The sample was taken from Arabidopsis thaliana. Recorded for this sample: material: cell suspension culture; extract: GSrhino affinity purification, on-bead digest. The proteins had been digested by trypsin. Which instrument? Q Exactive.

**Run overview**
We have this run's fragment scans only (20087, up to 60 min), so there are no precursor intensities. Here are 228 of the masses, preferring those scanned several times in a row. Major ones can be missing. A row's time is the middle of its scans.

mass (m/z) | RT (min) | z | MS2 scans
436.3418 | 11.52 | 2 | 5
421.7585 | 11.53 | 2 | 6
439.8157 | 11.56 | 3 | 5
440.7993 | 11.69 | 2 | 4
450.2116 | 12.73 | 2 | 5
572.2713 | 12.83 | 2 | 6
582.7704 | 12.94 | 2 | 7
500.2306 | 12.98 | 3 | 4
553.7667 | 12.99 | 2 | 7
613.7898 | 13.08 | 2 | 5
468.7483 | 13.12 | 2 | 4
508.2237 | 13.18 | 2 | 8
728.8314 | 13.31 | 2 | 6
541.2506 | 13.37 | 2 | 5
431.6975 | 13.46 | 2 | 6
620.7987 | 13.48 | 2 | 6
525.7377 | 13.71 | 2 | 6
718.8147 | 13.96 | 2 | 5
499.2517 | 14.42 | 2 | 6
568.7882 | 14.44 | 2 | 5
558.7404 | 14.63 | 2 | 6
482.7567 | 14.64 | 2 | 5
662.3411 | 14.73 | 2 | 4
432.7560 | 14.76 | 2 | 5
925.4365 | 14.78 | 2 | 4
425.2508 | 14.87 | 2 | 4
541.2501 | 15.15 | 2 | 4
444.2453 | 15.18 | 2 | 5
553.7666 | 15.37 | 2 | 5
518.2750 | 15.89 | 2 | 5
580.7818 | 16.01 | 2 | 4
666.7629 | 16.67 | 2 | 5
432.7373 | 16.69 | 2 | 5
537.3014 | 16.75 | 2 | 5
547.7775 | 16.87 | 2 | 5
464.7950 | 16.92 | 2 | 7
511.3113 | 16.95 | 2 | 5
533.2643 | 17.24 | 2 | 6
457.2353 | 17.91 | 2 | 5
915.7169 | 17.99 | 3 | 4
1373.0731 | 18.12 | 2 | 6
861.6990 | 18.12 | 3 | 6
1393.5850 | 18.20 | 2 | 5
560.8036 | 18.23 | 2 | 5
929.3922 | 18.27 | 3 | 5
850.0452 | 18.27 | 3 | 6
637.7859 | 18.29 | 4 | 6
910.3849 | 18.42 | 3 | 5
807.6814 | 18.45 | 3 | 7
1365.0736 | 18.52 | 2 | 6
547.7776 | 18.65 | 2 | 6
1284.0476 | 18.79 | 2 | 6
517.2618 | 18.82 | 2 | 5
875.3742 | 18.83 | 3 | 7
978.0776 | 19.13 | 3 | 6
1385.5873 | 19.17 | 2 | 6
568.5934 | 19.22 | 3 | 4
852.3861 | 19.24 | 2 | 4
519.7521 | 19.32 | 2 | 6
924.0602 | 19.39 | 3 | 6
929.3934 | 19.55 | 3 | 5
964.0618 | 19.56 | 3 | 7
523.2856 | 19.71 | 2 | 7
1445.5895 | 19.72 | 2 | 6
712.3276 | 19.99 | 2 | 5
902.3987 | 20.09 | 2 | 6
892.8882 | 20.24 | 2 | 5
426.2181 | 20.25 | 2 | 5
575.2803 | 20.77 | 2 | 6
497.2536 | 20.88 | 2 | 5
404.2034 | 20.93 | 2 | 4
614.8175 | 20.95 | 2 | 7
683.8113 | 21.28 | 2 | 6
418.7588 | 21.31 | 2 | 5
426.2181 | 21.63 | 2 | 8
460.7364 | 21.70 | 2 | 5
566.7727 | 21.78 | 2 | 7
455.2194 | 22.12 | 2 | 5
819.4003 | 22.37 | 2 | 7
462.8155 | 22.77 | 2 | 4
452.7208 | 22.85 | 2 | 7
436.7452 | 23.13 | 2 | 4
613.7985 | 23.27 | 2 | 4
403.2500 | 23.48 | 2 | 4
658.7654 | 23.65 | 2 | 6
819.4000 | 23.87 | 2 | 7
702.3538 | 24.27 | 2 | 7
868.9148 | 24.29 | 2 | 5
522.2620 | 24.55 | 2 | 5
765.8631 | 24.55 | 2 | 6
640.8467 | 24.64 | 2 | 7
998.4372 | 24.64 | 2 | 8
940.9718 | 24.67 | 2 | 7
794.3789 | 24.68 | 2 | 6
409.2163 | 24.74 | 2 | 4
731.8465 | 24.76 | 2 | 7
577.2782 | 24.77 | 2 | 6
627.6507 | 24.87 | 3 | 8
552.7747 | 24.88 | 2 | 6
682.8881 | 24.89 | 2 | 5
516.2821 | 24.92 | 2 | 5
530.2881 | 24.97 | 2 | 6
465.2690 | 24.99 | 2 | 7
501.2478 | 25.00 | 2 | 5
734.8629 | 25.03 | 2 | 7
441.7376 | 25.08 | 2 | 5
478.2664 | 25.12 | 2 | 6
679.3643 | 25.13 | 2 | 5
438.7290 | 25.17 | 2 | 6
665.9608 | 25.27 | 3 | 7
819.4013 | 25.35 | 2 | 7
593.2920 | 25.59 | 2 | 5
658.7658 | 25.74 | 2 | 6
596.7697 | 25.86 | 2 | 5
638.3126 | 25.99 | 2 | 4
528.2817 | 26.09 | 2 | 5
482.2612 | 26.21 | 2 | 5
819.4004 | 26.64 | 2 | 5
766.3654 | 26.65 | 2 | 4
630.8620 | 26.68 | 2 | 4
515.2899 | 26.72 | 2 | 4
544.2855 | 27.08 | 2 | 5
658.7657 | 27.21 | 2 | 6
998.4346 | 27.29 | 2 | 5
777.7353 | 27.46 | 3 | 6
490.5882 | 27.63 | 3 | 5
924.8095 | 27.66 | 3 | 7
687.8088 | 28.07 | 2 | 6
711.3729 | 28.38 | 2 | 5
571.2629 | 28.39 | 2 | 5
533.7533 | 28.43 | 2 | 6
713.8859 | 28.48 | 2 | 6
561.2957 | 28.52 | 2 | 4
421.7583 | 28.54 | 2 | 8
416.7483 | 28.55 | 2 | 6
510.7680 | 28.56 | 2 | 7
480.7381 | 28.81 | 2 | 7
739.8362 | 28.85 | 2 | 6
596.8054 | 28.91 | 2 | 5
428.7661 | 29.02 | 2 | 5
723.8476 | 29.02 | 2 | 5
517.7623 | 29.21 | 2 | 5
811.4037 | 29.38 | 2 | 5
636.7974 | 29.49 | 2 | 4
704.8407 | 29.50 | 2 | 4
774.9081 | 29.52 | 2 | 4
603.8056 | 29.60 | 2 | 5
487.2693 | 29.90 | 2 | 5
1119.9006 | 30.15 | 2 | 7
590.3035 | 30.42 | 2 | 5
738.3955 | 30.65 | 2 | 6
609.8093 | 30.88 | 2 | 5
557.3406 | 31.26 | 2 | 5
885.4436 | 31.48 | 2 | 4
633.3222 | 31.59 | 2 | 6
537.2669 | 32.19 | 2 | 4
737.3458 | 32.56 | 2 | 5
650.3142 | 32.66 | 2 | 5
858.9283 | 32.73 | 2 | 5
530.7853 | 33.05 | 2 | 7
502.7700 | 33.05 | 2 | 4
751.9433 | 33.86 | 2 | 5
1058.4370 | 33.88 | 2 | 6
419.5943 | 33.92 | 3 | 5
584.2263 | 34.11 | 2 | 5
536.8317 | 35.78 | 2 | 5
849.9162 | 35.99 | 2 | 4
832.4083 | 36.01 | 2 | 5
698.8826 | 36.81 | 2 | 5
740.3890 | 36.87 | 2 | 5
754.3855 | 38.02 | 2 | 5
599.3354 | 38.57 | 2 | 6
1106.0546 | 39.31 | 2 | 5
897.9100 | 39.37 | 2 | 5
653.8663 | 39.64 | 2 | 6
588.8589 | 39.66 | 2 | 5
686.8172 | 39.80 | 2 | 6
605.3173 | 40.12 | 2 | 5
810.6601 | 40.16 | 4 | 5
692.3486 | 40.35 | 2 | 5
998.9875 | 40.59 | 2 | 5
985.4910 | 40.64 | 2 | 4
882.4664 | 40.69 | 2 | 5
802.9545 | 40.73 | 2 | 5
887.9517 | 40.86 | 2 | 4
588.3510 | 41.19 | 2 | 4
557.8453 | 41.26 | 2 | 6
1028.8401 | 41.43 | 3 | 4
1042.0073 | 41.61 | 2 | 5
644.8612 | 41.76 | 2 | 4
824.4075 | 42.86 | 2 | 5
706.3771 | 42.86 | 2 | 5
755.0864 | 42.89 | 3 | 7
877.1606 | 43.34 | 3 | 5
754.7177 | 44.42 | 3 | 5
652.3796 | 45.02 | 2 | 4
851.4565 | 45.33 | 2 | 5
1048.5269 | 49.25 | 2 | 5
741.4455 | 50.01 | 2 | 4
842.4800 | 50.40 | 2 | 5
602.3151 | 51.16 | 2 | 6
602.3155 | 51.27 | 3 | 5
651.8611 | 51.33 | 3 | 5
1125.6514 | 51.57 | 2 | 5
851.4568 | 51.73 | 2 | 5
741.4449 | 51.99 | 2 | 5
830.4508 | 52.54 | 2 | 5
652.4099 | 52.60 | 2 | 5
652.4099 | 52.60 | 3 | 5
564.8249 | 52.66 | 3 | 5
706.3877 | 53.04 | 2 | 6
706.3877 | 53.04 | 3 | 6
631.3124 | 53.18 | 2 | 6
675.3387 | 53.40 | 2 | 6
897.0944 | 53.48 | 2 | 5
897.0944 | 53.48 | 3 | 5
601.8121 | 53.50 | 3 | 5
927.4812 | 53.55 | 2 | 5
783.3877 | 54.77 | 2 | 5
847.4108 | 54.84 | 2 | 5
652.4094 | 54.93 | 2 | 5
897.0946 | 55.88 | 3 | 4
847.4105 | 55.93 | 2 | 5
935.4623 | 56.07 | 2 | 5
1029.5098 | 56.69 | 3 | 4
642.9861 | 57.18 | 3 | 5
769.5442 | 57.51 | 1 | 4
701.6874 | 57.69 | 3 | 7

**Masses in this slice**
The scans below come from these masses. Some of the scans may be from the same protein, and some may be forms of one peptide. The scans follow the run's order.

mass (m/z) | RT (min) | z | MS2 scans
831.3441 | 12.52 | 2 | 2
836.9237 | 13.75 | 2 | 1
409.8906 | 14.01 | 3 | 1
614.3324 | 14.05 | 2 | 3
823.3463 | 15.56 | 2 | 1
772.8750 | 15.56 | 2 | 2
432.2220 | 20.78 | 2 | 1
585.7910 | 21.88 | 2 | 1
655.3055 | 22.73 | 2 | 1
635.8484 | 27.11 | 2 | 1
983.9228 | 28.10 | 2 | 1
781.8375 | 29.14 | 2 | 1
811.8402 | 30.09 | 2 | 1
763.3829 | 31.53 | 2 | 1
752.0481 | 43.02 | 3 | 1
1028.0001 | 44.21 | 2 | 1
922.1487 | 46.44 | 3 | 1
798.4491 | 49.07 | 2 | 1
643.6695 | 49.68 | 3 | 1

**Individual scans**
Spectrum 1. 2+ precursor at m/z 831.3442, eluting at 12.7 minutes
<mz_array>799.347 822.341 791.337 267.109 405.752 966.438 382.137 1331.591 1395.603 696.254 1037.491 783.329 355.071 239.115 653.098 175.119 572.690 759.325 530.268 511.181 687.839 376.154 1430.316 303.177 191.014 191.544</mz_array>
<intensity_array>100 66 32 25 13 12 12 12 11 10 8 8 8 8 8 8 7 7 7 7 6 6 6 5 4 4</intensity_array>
Assignment: HEDENAGDTVM[Oxidation]GQSR
Confidence in the match: 90%
Source protein: KRR1 family protein (At3g24080, F4J5D3)
Marked peaks: 799.347 p-64^2+, 822.341 p-18^2+, 267.109 b2, 966.438 y9, 382.137 b3, 1331.591 y13-64, 1395.603 y13, 696.254 b6, 239.115 a2, 175.119 y1, 530.268 y5-64, 511.181 b4

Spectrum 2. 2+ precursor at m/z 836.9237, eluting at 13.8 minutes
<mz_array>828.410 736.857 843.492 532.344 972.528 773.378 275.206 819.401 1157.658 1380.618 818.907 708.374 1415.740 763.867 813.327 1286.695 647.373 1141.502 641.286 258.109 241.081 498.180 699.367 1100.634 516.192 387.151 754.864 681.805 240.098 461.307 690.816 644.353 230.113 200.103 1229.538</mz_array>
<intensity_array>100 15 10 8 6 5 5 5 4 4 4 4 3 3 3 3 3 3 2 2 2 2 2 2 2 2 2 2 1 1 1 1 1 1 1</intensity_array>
Assignment: QEEEGKEPVDASVKK
Confidence in the match: 99%
Source protein: Nucleolar protein 56 (At1g56110, A0A178WNA8)
Marked peaks: 828.410 p-17^2+, 843.492 y8, 532.344 y5, 972.528 y9, 275.206 y2, 1157.658 y11, 1380.618 b13-18, 708.374 y13^2+, 1415.740 y13, 763.867 b14^2+, 813.327 b7-17, 1286.695 y12, 647.373 y6, 1141.502 b10, 641.286 b12-18^2+, 258.109 b2, 241.081 b2-17, 498.180 b4-18, 699.367 y13-18^2+, 1100.634 y10, 516.192 b4, 387.151 b3, 754.864 b14-18^2+, 240.098 b2-18, 461.307 y4, 690.816 b13-18^2+, 230.113 a2

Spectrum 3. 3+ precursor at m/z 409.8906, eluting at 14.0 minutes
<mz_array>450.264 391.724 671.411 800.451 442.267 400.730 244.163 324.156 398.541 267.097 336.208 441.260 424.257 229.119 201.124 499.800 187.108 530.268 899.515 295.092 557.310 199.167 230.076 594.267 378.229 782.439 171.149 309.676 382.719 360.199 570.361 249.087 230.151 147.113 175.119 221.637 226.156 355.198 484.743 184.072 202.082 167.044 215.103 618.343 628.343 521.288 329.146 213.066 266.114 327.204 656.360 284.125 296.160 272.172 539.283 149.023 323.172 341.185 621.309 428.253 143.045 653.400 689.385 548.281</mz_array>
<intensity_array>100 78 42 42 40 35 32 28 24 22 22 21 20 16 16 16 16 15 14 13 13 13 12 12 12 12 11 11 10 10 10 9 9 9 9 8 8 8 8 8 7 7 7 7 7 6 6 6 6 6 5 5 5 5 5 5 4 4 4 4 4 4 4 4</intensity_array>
Assignment: NDVVETKPTPK
Confidence in the match: 99%
Source protein: KRR1 family protein (At3g24080, F4J5D3)
Marked peaks: 450.264 y8^2+, 391.724 y7-18^2+, 671.411 y6, 800.451 y7, 442.267 y4, 400.730 y7^2+, 244.163 y2, 336.208 y6^2+, 441.260 y8-18^2+, 424.257 y4-18, 229.119 internal-VE, 201.124 internal-VE-28, 499.800 y9^2+, 187.108 internal-DV-28, 899.515 y8, 557.310 y10^2+, 230.076 b2, 782.439 y7-18, 570.361 y5, 230.151 internal-TK, 147.113 y1, 221.637 y4^2+, 226.156 y2-18, 202.082 a2, 215.103 internal-DV, 329.146 b3, 327.204 y3-18, 296.160 internal-PTP, 428.253 internal-TKPT, 653.400 y6-18

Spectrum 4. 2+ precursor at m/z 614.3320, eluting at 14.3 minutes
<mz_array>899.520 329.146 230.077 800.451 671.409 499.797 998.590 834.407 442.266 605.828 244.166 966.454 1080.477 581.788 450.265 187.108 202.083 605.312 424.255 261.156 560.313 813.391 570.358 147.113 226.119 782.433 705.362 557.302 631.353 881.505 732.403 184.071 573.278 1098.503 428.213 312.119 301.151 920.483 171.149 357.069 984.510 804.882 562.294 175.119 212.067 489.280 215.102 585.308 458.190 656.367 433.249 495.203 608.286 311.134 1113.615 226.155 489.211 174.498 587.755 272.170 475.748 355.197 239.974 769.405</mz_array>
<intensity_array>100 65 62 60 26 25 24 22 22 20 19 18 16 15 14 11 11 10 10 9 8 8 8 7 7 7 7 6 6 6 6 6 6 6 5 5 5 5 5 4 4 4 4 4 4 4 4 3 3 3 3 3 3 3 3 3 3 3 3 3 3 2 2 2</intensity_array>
The same neutral mass as scan 3, in a different charge state and at about the same time. The peaks in common include that scan's y2, y4, y5, y6, y7, y8, y8^2+ and y9^2+.
Assignment: NDVVETKPTPK
Confidence in the match: 99%
Source protein: KRR1 family protein (At3g24080, F4J5D3)
Marked peaks: 899.520 y8, 329.146 b3, 230.077 b2, 800.451 y7, 671.409 y6, 499.797 y9^2+, 998.590 y9, 442.266 y4, 244.166 y2, 450.265 y8^2+, 187.108 internal-DV-28, 202.083 a2, 424.255 y4-18, 570.358 y5, 147.113 y1, 881.505 y8-18, 428.213 b4, 312.119 b3-17, 301.151 a3, 212.067 b2-18, 215.102 internal-DV, 311.134 b3-18, 1113.615 y10, 226.155 y2-18

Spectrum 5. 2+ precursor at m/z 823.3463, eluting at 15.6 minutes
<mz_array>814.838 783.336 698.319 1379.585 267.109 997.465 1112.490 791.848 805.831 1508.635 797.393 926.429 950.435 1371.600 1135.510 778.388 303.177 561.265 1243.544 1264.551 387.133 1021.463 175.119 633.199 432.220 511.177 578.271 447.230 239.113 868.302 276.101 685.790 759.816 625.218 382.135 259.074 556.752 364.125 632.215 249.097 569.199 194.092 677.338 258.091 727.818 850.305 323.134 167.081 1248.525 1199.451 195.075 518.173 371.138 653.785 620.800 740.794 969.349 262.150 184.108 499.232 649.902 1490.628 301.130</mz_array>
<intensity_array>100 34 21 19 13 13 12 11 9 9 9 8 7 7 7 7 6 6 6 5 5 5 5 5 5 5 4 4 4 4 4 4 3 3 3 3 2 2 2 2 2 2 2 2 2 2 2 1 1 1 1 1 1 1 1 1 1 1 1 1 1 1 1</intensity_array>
Compared with scan 1, this peptide measures about 16.00 Da lighter. Recurring here: scan 1's b2, b3, b4 and y1. Moved by the same mass: that scan's y9 to 950.435, y13 to 1379.585.
Assignment: HEDENAGDTVMGQSR
Confidence in the match: 99%
Source protein: KRR1 family protein (At3g24080, F4J5D3)
Marked peaks: 814.838 p-17^2+, 1379.585 y13, 267.109 b2, 1508.635 y14, 950.435 y9, 1135.510 y11, 778.388 y7, 1264.551 y12, 1021.463 y10, 175.119 y1, 511.177 b4, 578.271 y5, 447.230 y4, 239.113 a2, 868.302 b8, 625.218 b5, 382.135 b3, 364.125 b3-18, 249.097 b2-18, 677.338 y6, 850.305 b8-18, 1199.451 b11, 969.349 b9, 262.150 y2, 1490.628 y14-18
Further peaks fit a co-eluting peptide: QM[Oxidation]QMDAEVHEEQR/2 at m/z 823.85, with 276.101 b2, 303.177 y2, 432.220 y3, 561.265 y4, 698.319 y5, 797.393 y6, 926.429 y7, 997.465 y8, 1112.490 y9, 1371.600 y11

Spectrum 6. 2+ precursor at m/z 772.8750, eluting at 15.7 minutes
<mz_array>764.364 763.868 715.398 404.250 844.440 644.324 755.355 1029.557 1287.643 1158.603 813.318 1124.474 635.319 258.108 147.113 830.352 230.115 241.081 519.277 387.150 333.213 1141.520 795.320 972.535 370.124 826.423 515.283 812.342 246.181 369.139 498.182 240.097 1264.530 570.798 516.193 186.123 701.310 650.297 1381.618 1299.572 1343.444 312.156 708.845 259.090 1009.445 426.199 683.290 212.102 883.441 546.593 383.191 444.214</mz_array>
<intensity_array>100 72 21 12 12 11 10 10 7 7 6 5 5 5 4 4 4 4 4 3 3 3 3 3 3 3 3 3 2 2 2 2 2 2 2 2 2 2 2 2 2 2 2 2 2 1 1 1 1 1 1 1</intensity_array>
Against scan 2, this peptide measures about 128.10 Da lighter. The peaks in common include scan 2's b2, b3 and b4. Moved by the same mass: scan 2's y2 to 147.113 (y1 here), y4 to 333.213 (y3 here), y5 to 404.250 (y4 here), y6 to 519.277 (y5 here), y8 to 715.398 (y7 here).
Assignment: QEEEGKEPVDASVK
Confidence in the match: 99%
Source protein: Nucleolar protein 56 (At1g56110, A0A178WNA8)
Marked peaks: 764.364 p-17^2+, 763.868 p-18^2+, 715.398 y7, 404.250 y4, 844.440 y8, 644.324 y12^2+, 1029.557 y10, 1287.643 y12, 1158.603 y11, 813.318 b7-17, 1124.474 b10-17, 635.319 y12-18^2+, 258.108 b2, 147.113 y1, 830.352 b7, 230.115 a2, 241.081 b2-17, 519.277 y5, 387.150 b3, 333.213 y3, 972.535 y9, 370.124 b3-17, 826.423 y8-18, 515.283 y10^2+, 812.342 b7-18, 246.181 y2, 369.139 b3-18, 498.182 b4-18, 240.097 b2-18, 570.798 y11-18^2+, 516.193 b4, 186.123 internal-GK, 701.310 b6, 1381.618 b13-17, 1299.572 b12, 312.156 internal-PVD, 708.845 y13^2+, 259.090 internal-EE, 1009.445 b9-17, 383.191 internal-PVDA

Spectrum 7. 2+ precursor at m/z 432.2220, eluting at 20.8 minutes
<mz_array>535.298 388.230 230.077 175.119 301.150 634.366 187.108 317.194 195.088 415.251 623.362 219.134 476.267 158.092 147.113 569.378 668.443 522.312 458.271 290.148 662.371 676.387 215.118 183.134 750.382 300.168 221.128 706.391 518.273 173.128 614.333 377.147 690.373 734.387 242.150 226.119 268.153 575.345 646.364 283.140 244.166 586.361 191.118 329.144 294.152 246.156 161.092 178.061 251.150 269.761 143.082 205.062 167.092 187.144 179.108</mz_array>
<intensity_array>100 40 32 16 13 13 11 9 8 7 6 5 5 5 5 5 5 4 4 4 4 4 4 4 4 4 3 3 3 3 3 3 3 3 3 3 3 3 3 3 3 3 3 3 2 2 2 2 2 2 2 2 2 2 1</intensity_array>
Assignment: GGDVFAAAR
Confidence in the match: 99%
Source protein: KRR1 family protein (At3g24080, F4J5D3)
Marked peaks: 535.298 y5, 388.230 y4, 230.077 b3, 175.119 y1, 301.150 a4, 634.366 y6, 317.194 y3, 158.092 y1-17, 290.148 internal-FAA, 300.168 y3-17, 518.273 y5-17, 268.153 y5^2+, 329.144 b4, 246.156 y2, 143.082 internal-AA

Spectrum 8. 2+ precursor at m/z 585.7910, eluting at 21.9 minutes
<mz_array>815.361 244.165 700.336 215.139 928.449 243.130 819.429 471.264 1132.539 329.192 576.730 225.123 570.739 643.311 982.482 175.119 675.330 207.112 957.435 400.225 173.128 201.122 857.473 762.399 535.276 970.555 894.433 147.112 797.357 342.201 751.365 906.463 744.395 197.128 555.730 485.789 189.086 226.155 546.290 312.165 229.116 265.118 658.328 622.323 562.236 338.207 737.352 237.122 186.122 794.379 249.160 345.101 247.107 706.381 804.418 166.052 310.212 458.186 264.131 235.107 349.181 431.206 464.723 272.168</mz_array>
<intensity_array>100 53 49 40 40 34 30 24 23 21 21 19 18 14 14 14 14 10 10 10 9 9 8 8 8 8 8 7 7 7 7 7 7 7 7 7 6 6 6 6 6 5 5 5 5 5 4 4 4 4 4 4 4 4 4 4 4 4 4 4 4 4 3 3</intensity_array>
Assignment: ELIDGGDAAPGR
Confidence in the match: 99%
Source protein: CYP702A3 (AXX17_At4g17790, A0A178UT62)
Marked peaks: 815.361 y9, 700.336 y8, 215.139 a2, 928.449 y10, 243.130 b2, 471.264 y5, 329.192 y3, 225.123 b2-18, 643.311 y7, 175.119 y1, 400.225 y4, 201.122 internal-ID-28, 797.357 y9-18, 342.201 internal-LID, 312.165 y3-17, 229.116 internal-ID, 338.207 b3-18, 345.101 internal-DGGD, 464.723 y10^2+

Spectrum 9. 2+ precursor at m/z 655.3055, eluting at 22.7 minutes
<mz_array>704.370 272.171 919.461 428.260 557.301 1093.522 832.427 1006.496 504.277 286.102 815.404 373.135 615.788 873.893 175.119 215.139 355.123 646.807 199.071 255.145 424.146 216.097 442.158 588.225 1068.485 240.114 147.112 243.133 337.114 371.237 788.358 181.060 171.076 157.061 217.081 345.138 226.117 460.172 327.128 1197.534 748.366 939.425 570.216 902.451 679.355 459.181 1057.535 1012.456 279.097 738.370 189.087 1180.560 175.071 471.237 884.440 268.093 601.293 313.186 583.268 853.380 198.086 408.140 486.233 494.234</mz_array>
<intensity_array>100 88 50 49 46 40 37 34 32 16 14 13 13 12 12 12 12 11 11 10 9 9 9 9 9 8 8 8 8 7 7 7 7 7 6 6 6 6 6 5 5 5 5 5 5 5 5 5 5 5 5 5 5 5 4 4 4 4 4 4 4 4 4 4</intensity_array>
Assignment: ESSSSQFEGVPR
Confidence in the match: 99%
Source protein: Serine/threonine-protein kinase 1 (SIK1, O24527)
Marked peaks: 704.370 y6, 272.171 y2, 919.461 y8, 428.260 y4, 557.301 y5, 1093.522 y10, 832.427 y7, 1006.496 y9, 286.102 b3-18, 815.404 y7-17, 373.135 b4-18, 175.119 y1, 199.071 b2-18, 255.145 y2-17, 216.097 internal-SQ, 588.225 b6-18, 371.237 y3, 157.061 internal-SS-18, 217.081 b2, 189.087 a2, 1180.560 y11, 175.071 internal-SS, 198.086 internal-SQ-18

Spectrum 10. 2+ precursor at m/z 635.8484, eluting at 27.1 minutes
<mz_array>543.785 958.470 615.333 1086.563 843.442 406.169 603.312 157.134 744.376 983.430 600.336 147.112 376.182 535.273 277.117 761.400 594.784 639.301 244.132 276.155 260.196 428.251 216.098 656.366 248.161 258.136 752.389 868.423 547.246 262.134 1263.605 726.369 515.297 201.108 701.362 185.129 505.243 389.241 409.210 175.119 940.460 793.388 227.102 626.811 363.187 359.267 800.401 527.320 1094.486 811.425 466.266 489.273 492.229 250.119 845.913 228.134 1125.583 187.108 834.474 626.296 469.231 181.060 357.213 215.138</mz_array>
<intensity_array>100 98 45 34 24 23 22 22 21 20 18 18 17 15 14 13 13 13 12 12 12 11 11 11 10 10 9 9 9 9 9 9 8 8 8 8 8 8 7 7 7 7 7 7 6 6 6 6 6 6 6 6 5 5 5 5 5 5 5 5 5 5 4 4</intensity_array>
Assignment: ALKDVEPELEK
Confidence in the match: 99%
Source protein: Vacuolar protein sorting-associated protein 52 A (VPS52, Q94KD3) (or a close relative)
Marked peaks: 543.785 y9^2+, 958.470 y8, 615.333 y5, 1086.563 y9, 843.442 y7, 157.134 a2, 744.376 y6, 600.336 y10^2+, 147.112 y1, 535.273 y9-17^2+, 276.155 y2, 428.251 b4, 656.366 b6, 726.369 y6-18, 185.129 b2, 389.241 y3, 940.460 y8-18, 227.102 internal-EP, 527.320 b5, 489.273 b9-18^2+, 469.231 internal-EPEL, 357.213 internal-LKD

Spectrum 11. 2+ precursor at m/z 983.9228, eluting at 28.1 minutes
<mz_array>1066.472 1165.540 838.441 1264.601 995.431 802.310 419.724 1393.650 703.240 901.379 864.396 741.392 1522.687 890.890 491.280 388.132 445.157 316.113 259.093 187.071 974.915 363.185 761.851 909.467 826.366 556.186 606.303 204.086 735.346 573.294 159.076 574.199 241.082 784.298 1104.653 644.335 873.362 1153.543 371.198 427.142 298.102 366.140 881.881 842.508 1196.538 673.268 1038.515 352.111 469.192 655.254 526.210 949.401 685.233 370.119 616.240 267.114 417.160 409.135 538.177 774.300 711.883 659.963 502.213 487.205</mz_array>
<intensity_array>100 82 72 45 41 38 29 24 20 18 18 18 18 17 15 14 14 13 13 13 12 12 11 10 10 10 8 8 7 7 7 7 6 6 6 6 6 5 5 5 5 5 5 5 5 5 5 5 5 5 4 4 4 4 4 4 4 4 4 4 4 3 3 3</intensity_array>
Assignment: GEEEEEVVAMEEDKSEK
Confidence in the match: 99%
Source protein: Nucleolar protein 56 (At1g56110, A0A178WNA8)
Marked peaks: 1066.472 y9, 1165.540 y10, 1264.601 y11, 995.431 y8, 802.310 b7, 1393.650 y12, 703.240 b6, 901.379 b8, 864.396 y7, 1522.687 y13, 890.890 y15^2+, 491.280 y4, 388.132 internal-EEE, 445.157 b4, 316.113 b3, 259.093 internal-EE, 187.071 b2, 974.915 p-18^2+, 363.185 y3, 761.851 y13^2+, 826.366 y14^2+, 556.186 b5-18, 606.303 y5, 735.346 y6, 159.076 a2, 574.199 b5, 241.082 internal-EE-18, 784.298 b7-18, 427.142 b4-18, 298.102 b3-18, 881.881 y15-18^2+, 685.233 b6-18, 417.160 a4, 502.213 internal-EEDK, 487.205 internal-EEEV

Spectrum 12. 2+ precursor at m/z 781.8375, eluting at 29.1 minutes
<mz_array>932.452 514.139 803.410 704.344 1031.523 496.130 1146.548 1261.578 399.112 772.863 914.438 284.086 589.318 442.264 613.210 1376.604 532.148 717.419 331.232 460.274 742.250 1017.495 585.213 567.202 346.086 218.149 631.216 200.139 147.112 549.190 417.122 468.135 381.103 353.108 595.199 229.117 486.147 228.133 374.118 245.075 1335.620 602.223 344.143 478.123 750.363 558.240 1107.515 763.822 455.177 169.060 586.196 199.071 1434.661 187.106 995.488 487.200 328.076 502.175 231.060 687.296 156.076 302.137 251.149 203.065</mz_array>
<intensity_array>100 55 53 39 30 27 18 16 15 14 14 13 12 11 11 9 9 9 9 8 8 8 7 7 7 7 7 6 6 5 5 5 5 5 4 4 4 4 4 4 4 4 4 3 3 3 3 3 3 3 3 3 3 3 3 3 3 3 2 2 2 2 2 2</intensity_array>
Assignment: EGDDDVEVDEELAK
Confidence in the match: 99%
Source protein: KRR1 family protein (At3g24080, F4J5D3)
Marked peaks: 932.452 y8, 514.139 b5-18, 803.410 y7, 704.344 y6, 1031.523 y9, 1146.548 y10, 1261.578 y11, 399.112 b4-18, 914.438 y8-18, 284.086 b3-18, 589.318 y5, 442.264 y4-18, 613.210 b6-18, 1376.604 y12, 532.148 b5, 331.232 y3, 460.274 y4, 742.250 b7-18, 346.086 internal-DDD, 218.149 y2, 631.216 b6, 200.139 y2-18, 147.112 y1, 417.122 b4, 229.117 internal-VE, 374.118 internal-DEE, 245.075 internal-DE, 344.143 internal-DVE, 169.060 b2-18, 487.200 internal-DEEL, 231.060 internal-DD, 203.065 internal-DD-28

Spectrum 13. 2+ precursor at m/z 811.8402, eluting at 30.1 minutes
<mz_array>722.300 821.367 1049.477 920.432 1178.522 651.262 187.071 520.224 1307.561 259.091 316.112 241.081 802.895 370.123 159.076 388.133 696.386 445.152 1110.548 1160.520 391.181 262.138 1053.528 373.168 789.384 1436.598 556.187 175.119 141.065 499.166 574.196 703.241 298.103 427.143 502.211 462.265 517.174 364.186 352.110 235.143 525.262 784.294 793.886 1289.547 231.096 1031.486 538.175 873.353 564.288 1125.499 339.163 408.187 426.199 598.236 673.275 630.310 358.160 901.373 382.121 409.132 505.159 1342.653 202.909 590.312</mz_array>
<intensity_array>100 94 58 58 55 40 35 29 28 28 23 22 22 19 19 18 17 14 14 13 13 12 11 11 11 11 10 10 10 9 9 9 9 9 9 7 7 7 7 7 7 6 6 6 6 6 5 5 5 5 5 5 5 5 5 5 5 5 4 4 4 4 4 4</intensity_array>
Against scan 11, the neutral mass is about 344.17 Da lighter. Shared peaks include that scan's b2, b3, b4, b5, b6 and b8. Shifted by that mass: that scan's y5 to 262.138 (y2 here), y6 to 391.181 (y3 here), y7 to 520.224 (y4 here), y8 to 651.262 (y5 here), y9 to 722.300 (y6 here).
Assignment: GEEEEEVVAMEEDK
Confidence in the match: 99%
Source protein: Nucleolar protein 56 (At1g56110, A0A178WNA8)
Marked peaks: 722.300 y6, 821.367 y7, 1049.477 y9, 920.432 y8, 1178.522 y10, 651.262 y5, 187.071 b2, 520.224 y4, 1307.561 y11, 259.091 internal-EE, 316.112 b3, 241.081 internal-EE-18, 370.123 internal-EEE-18, 159.076 a2, 388.133 internal-EEE, 445.152 b4, 1160.520 y10-18, 391.181 y3, 262.138 y2, 373.168 y3-18, 1436.598 y12, 556.187 b5-18, 574.196 b5, 703.241 b6, 298.103 b3-18, 427.143 b4-18, 502.211 y4-18, 517.174 internal-EEEE, 784.294 b7-18, 1289.547 y11-18, 231.096 internal-EE-28, 358.160 internal-EEV, 901.373 b8, 505.159 internal-MEED

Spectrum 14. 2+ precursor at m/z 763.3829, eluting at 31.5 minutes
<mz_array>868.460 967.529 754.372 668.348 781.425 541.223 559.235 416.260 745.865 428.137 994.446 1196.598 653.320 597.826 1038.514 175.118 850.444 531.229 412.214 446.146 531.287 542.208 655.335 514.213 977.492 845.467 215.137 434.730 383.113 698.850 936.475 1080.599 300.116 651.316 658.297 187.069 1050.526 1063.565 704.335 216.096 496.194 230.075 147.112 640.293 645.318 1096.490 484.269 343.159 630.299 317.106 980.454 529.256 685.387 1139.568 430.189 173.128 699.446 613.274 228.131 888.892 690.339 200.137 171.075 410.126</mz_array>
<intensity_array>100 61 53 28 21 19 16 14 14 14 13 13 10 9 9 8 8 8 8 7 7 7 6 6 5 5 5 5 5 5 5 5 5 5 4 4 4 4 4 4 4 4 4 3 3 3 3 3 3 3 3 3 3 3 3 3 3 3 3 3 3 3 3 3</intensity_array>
Assignment: ESDNLVSLHDQIR
Confidence in the match: 99%
Source protein: Vacuolar protein sorting-associated protein 52 A (VPS52, Q94KD3)
Marked peaks: 868.460 y7, 967.529 y8, 754.372 p-18^2+, 668.348 y5, 781.425 y6, 541.223 b5-18, 559.235 b5, 416.260 y3, 428.137 b4-18, 597.826 y10^2+, 175.118 y1, 850.444 y7-18, 446.146 b4, 531.287 y4, 542.208 b5-17, 655.335 y11^2+, 434.730 y7^2+, 698.850 y12^2+, 1080.599 y9, 651.316 y5-17, 658.297 b6, 1063.565 y9-17, 230.075 internal-DN, 640.293 b6-18, 484.269 y8^2+, 343.159 internal-DNL, 317.106 internal-SDN, 430.189 internal-SDNL, 228.131 internal-NL, 690.339 y12-17^2+, 200.137 internal-NL-28

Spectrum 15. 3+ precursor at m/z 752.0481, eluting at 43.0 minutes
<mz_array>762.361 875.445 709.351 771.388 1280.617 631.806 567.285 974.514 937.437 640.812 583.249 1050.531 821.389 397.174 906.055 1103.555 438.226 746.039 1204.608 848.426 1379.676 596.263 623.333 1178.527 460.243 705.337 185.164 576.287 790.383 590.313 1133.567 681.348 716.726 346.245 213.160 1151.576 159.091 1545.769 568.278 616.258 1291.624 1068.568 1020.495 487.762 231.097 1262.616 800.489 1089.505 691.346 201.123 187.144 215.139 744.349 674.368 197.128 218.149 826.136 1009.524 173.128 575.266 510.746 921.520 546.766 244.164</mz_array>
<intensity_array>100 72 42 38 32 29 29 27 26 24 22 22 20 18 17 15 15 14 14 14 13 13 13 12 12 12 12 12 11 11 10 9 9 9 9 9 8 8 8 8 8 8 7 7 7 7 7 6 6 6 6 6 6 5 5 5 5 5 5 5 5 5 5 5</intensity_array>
Assignment: LTEDHIPMLTEVLGDEDKAK
Confidence in the match: 99%
Source protein: Nucleolar protein 56 (At1g56110, A0A178WNA8)
Marked peaks: 762.361 y7, 875.445 y8, 709.351 b6, 1280.617 b11, 631.806 b11-18^2+, 567.285 b10-18^2+, 974.514 y9, 937.437 b8, 640.812 b11^2+, 1050.531 b9, 1103.555 y10, 438.226 y8^2+, 746.039 p-18^3+, 1204.608 y11, 1379.676 b12, 596.263 b5, 705.337 y6, 185.164 internal-VL-28, 576.287 b10^2+, 590.313 y5, 1133.567 b10-18, 681.348 b12-18^2+, 346.245 y3, 213.160 internal-VL, 1151.576 b10, 1545.769 y14, 1020.495 y18^2+, 487.762 y9^2+, 231.097 internal-TE, 1262.616 b11-18, 691.346 b6-18, 201.123 y2-17, 187.144 a2, 215.139 b2, 744.349 y7-18, 197.128 b2-18, 218.149 y2

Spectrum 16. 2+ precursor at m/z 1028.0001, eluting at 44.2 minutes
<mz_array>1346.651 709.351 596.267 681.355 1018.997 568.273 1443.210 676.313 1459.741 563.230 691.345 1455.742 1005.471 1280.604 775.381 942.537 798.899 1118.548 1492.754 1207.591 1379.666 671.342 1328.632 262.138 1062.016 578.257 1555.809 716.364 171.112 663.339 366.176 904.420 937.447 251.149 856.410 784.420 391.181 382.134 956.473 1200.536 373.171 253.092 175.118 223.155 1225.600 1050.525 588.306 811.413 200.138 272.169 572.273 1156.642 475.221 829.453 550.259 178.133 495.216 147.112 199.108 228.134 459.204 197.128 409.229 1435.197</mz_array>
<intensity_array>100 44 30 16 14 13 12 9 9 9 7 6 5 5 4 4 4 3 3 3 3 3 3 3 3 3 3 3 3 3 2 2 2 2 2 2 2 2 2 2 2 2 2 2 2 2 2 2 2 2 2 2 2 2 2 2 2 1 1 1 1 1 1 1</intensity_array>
Against scan 15, the neutral mass is about 199.14 Da lighter. Recurring here: scan 15's b5, b6, b8, b9, b11 and b12. Shifted by that mass: scan 15's y3 to 147.112 (y1 here), y5 to 391.181 (y3 here), y7 to 563.230 (y5 here), y8 to 676.313 (y6 here), y9 to 775.381 (y7 here).
Assignment: LTEDHIPMLTEVLGDEDK
Confidence in the match: 99%
Source protein: Nucleolar protein 56 (At1g56110, A0A178WNA8)
Marked peaks: 1346.651 y12, 709.351 b6, 596.267 b5, 681.355 a6, 1018.997 p-18^2+, 568.273 a5, 676.313 y6, 1459.741 y13, 563.230 y5, 691.345 b6-18, 1005.471 y9, 1280.604 b11, 775.381 y7, 798.899 y14^2+, 1118.548 y10, 1492.754 b13, 1379.666 b12, 671.342 internal-PMLTEV, 1328.632 y12-18, 262.138 y2, 578.257 b5-18, 171.112 internal-LG, 366.176 internal-DHI, 904.420 y8, 937.447 b8, 251.149 internal-HI, 856.410 y15^2+, 391.181 y3, 382.134 internal-EDH, 373.171 y3-18, 253.092 internal-DH, 223.155 internal-HI-28, 1050.525 b9, 572.273 internal-PMLTE, 475.221 internal-MLTE, 495.216 internal-EDHI, 147.112 y1, 459.204 b4, 197.128 b2-18

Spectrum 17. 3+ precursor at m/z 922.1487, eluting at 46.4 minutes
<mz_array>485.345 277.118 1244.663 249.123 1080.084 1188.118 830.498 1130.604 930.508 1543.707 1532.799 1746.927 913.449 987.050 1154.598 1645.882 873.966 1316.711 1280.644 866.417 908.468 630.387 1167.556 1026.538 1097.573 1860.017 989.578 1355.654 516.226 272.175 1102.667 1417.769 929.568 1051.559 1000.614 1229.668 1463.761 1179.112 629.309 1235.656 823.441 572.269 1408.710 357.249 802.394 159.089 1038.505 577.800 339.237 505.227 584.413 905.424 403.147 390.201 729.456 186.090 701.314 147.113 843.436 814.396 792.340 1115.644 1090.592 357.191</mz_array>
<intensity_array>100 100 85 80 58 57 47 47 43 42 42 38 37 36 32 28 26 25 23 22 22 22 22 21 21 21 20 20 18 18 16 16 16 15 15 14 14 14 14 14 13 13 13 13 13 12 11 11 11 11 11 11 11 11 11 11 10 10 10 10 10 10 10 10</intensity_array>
Assignment: FELDTGEILTLDDAELNQYVPLKK
Confidence in the match: 99%
Source protein: KRR1 family protein (At3g24080, F4J5D3)
Marked peaks: 485.345 y4, 277.118 b2, 1244.663 y22^2+, 249.123 a2, 1080.084 y19^2+, 1188.118 y21^2+, 1130.604 y20^2+, 930.508 y16^2+, 1532.799 y13, 1746.927 y15, 987.050 y17^2+, 1645.882 y14, 873.966 y15^2+, 1860.017 y16, 989.578 y8, 1102.667 y9, 1417.769 y12, 1179.112 y21-18^2+, 1235.656 y22-18^2+, 823.441 y14^2+, 339.237 internal-PLK, 505.227 b4, 584.413 y5, 905.424 b8, 403.147 internal-DTGE, 390.201 b3, 147.113 y1, 792.340 b7

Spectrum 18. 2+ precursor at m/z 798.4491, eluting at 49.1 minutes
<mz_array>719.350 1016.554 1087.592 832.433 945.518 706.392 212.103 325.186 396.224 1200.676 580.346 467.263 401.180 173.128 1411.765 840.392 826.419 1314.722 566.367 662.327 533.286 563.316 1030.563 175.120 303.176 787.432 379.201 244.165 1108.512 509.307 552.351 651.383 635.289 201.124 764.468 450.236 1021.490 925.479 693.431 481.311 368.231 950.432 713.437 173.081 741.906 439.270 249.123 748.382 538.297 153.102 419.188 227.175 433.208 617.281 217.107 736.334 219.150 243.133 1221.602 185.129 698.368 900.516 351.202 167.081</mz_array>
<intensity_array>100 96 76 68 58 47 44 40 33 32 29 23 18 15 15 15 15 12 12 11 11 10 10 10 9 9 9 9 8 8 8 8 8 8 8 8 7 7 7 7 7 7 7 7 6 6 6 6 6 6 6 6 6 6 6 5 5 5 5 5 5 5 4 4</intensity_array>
Assignment: IAPNLAALIGEMVGAR
Confidence in the match: 99%
Source protein: Nucleolar protein 56 (At1g56110, A0A178WNA8)
Marked peaks: 719.350 y7, 1016.554 y10, 1087.592 y11, 832.433 y8, 945.518 y9, 706.392 y14^2+, 212.103 internal-PN, 325.186 internal-PNL, 396.224 b4, 1200.676 y12, 580.346 b6, 467.263 internal-PNLAA, 1411.765 y14, 1314.722 y13, 662.327 y6, 533.286 y5, 563.316 b6-17, 175.120 y1, 303.176 y3, 379.201 b4-17, 509.307 b5, 552.351 a6, 651.383 b7, 764.468 b8, 481.311 a5, 368.231 a4, 741.906 y15^2+, 227.175 internal-LI, 185.129 b2

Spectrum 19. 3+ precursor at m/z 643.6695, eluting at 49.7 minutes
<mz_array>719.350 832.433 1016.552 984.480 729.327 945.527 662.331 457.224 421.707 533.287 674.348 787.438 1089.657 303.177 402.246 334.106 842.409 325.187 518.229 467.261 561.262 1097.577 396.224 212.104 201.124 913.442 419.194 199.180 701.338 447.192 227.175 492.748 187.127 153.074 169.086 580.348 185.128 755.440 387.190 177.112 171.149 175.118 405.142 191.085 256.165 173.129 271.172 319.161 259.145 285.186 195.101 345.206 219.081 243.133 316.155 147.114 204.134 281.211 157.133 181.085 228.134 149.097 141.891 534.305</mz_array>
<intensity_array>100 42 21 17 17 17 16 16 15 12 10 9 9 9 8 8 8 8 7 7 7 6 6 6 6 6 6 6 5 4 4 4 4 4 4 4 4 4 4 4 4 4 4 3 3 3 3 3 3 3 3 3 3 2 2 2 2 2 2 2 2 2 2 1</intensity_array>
Compared with scan 18, the neutral mass is about 333.10 Da heavier. The peaks in common include that scan's y1, y3, y5, y6, y7, y8, y9 and y10. Moved by the same mass: that scan's b2 to 518.229 (b5 here), b4 to 729.327 (b7 here), b5 to 842.409 (b8 here), b6 to 913.442 (b9 here), b7 to 984.480 (b10 here).
Assignment: MSDIAPNLAALIGEMVGAR
Confidence in the match: 99%
Source protein: Nucleolar protein 56 (At1g56110, A0A178WNA8)
Marked peaks: 719.350 y7, 832.433 y8, 1016.552 y10, 984.480 b10, 729.327 b7, 945.527 y9, 662.331 y6, 533.287 y5, 303.177 y3, 402.246 y4, 334.106 b3, 842.409 b8, 325.187 internal-PNL, 518.229 b5, 467.261 internal-PNLAA, 1097.577 b11, 396.224 internal-IAPN, 212.104 internal-PN, 913.442 b9, 419.194 a4, 199.180 internal-LI-28, 701.338 y7-18, 447.192 b4, 227.175 internal-LI, 580.348 internal-PNLAAL, 185.128 internal-IA, 387.190 internal-SDIA, 175.118 y1, 191.085 a2, 256.165 internal-LAA, 219.081 b2, 157.133 internal-IA-28, 228.134 internal-NL

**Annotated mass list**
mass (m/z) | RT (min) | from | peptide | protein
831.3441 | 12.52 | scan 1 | HEDENAGDTVM[Oxidation]GQSR | KRR1 family protein (F4J5D3)
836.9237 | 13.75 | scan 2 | QEEEGKEPVDASVKK | Nucleolar protein 56 (A0A178WNA8)
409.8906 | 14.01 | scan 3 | NDVVETKPTPK | KRR1 family protein (F4J5D3)
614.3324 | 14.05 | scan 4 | NDVVETKPTPK | KRR1 family protein (F4J5D3)
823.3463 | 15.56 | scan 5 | HEDENAGDTVMGQSR | KRR1 family protein (F4J5D3)
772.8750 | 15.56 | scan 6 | QEEEGKEPVDASVK | Nucleolar protein 56 (A0A178WNA8)
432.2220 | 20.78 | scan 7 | GGDVFAAAR | KRR1 family protein (F4J5D3)
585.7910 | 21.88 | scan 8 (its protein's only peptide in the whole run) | ELIDGGDAAPGR | CYP702A3 (A0A178UT62) (rests on one peptide)
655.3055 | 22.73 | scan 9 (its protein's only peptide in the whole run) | ESSSSQFEGVPR | SIK1 (rests on one peptide)
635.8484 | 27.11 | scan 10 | ALKDVEPELEK | VPS52 (or a close relative)
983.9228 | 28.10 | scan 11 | GEEEEEVVAMEEDKSEK | Nucleolar protein 56 (A0A178WNA8)
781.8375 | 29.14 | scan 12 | EGDDDVEVDEELAK | KRR1 family protein (F4J5D3)
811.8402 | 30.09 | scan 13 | GEEEEEVVAMEEDK | Nucleolar protein 56 (A0A178WNA8)
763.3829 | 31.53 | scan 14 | ESDNLVSLHDQIR | VPS52
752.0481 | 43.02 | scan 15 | LTEDHIPMLTEVLGDEDKAK | Nucleolar protein 56 (A0A178WNA8)
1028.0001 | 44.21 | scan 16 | LTEDHIPMLTEVLGDEDK | Nucleolar protein 56 (A0A178WNA8)
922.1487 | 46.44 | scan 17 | FELDTGEILTLDDAELNQYVPLKK | KRR1 family protein (F4J5D3)
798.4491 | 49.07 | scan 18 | IAPNLAALIGEMVGAR | Nucleolar protein 56 (A0A178WNA8)
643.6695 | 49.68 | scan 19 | MSDIAPNLAALIGEMVGAR | Nucleolar protein 56 (A0A178WNA8)

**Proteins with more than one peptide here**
- Scans 1, 3, 4, 5, 7, 12 and 17: 5 peptides of KRR1 family protein (At3g24080, F4J5D3). These scans cover residues 191-204, 273-287, 419-427, 515-538 and 580-590 of its 638 residues.
- Scans 2, 6, 11, 13, 15, 16, 18 and 19: 8 peptides of Nucleolar protein 56 (At1g56110, A0A178WNA8). These scans cover residues 226-245, 292-310, 433-447 and 455-471 of its 522 residues.
- Scans 10 and 14: 2 peptides of Vacuolar protein sorting-associated protein 52 A (VPS52, Q94KD3). These scans cover residues 97-109 and 211-221 of its 707 residues. 1 of the peptides could also come from a close relative.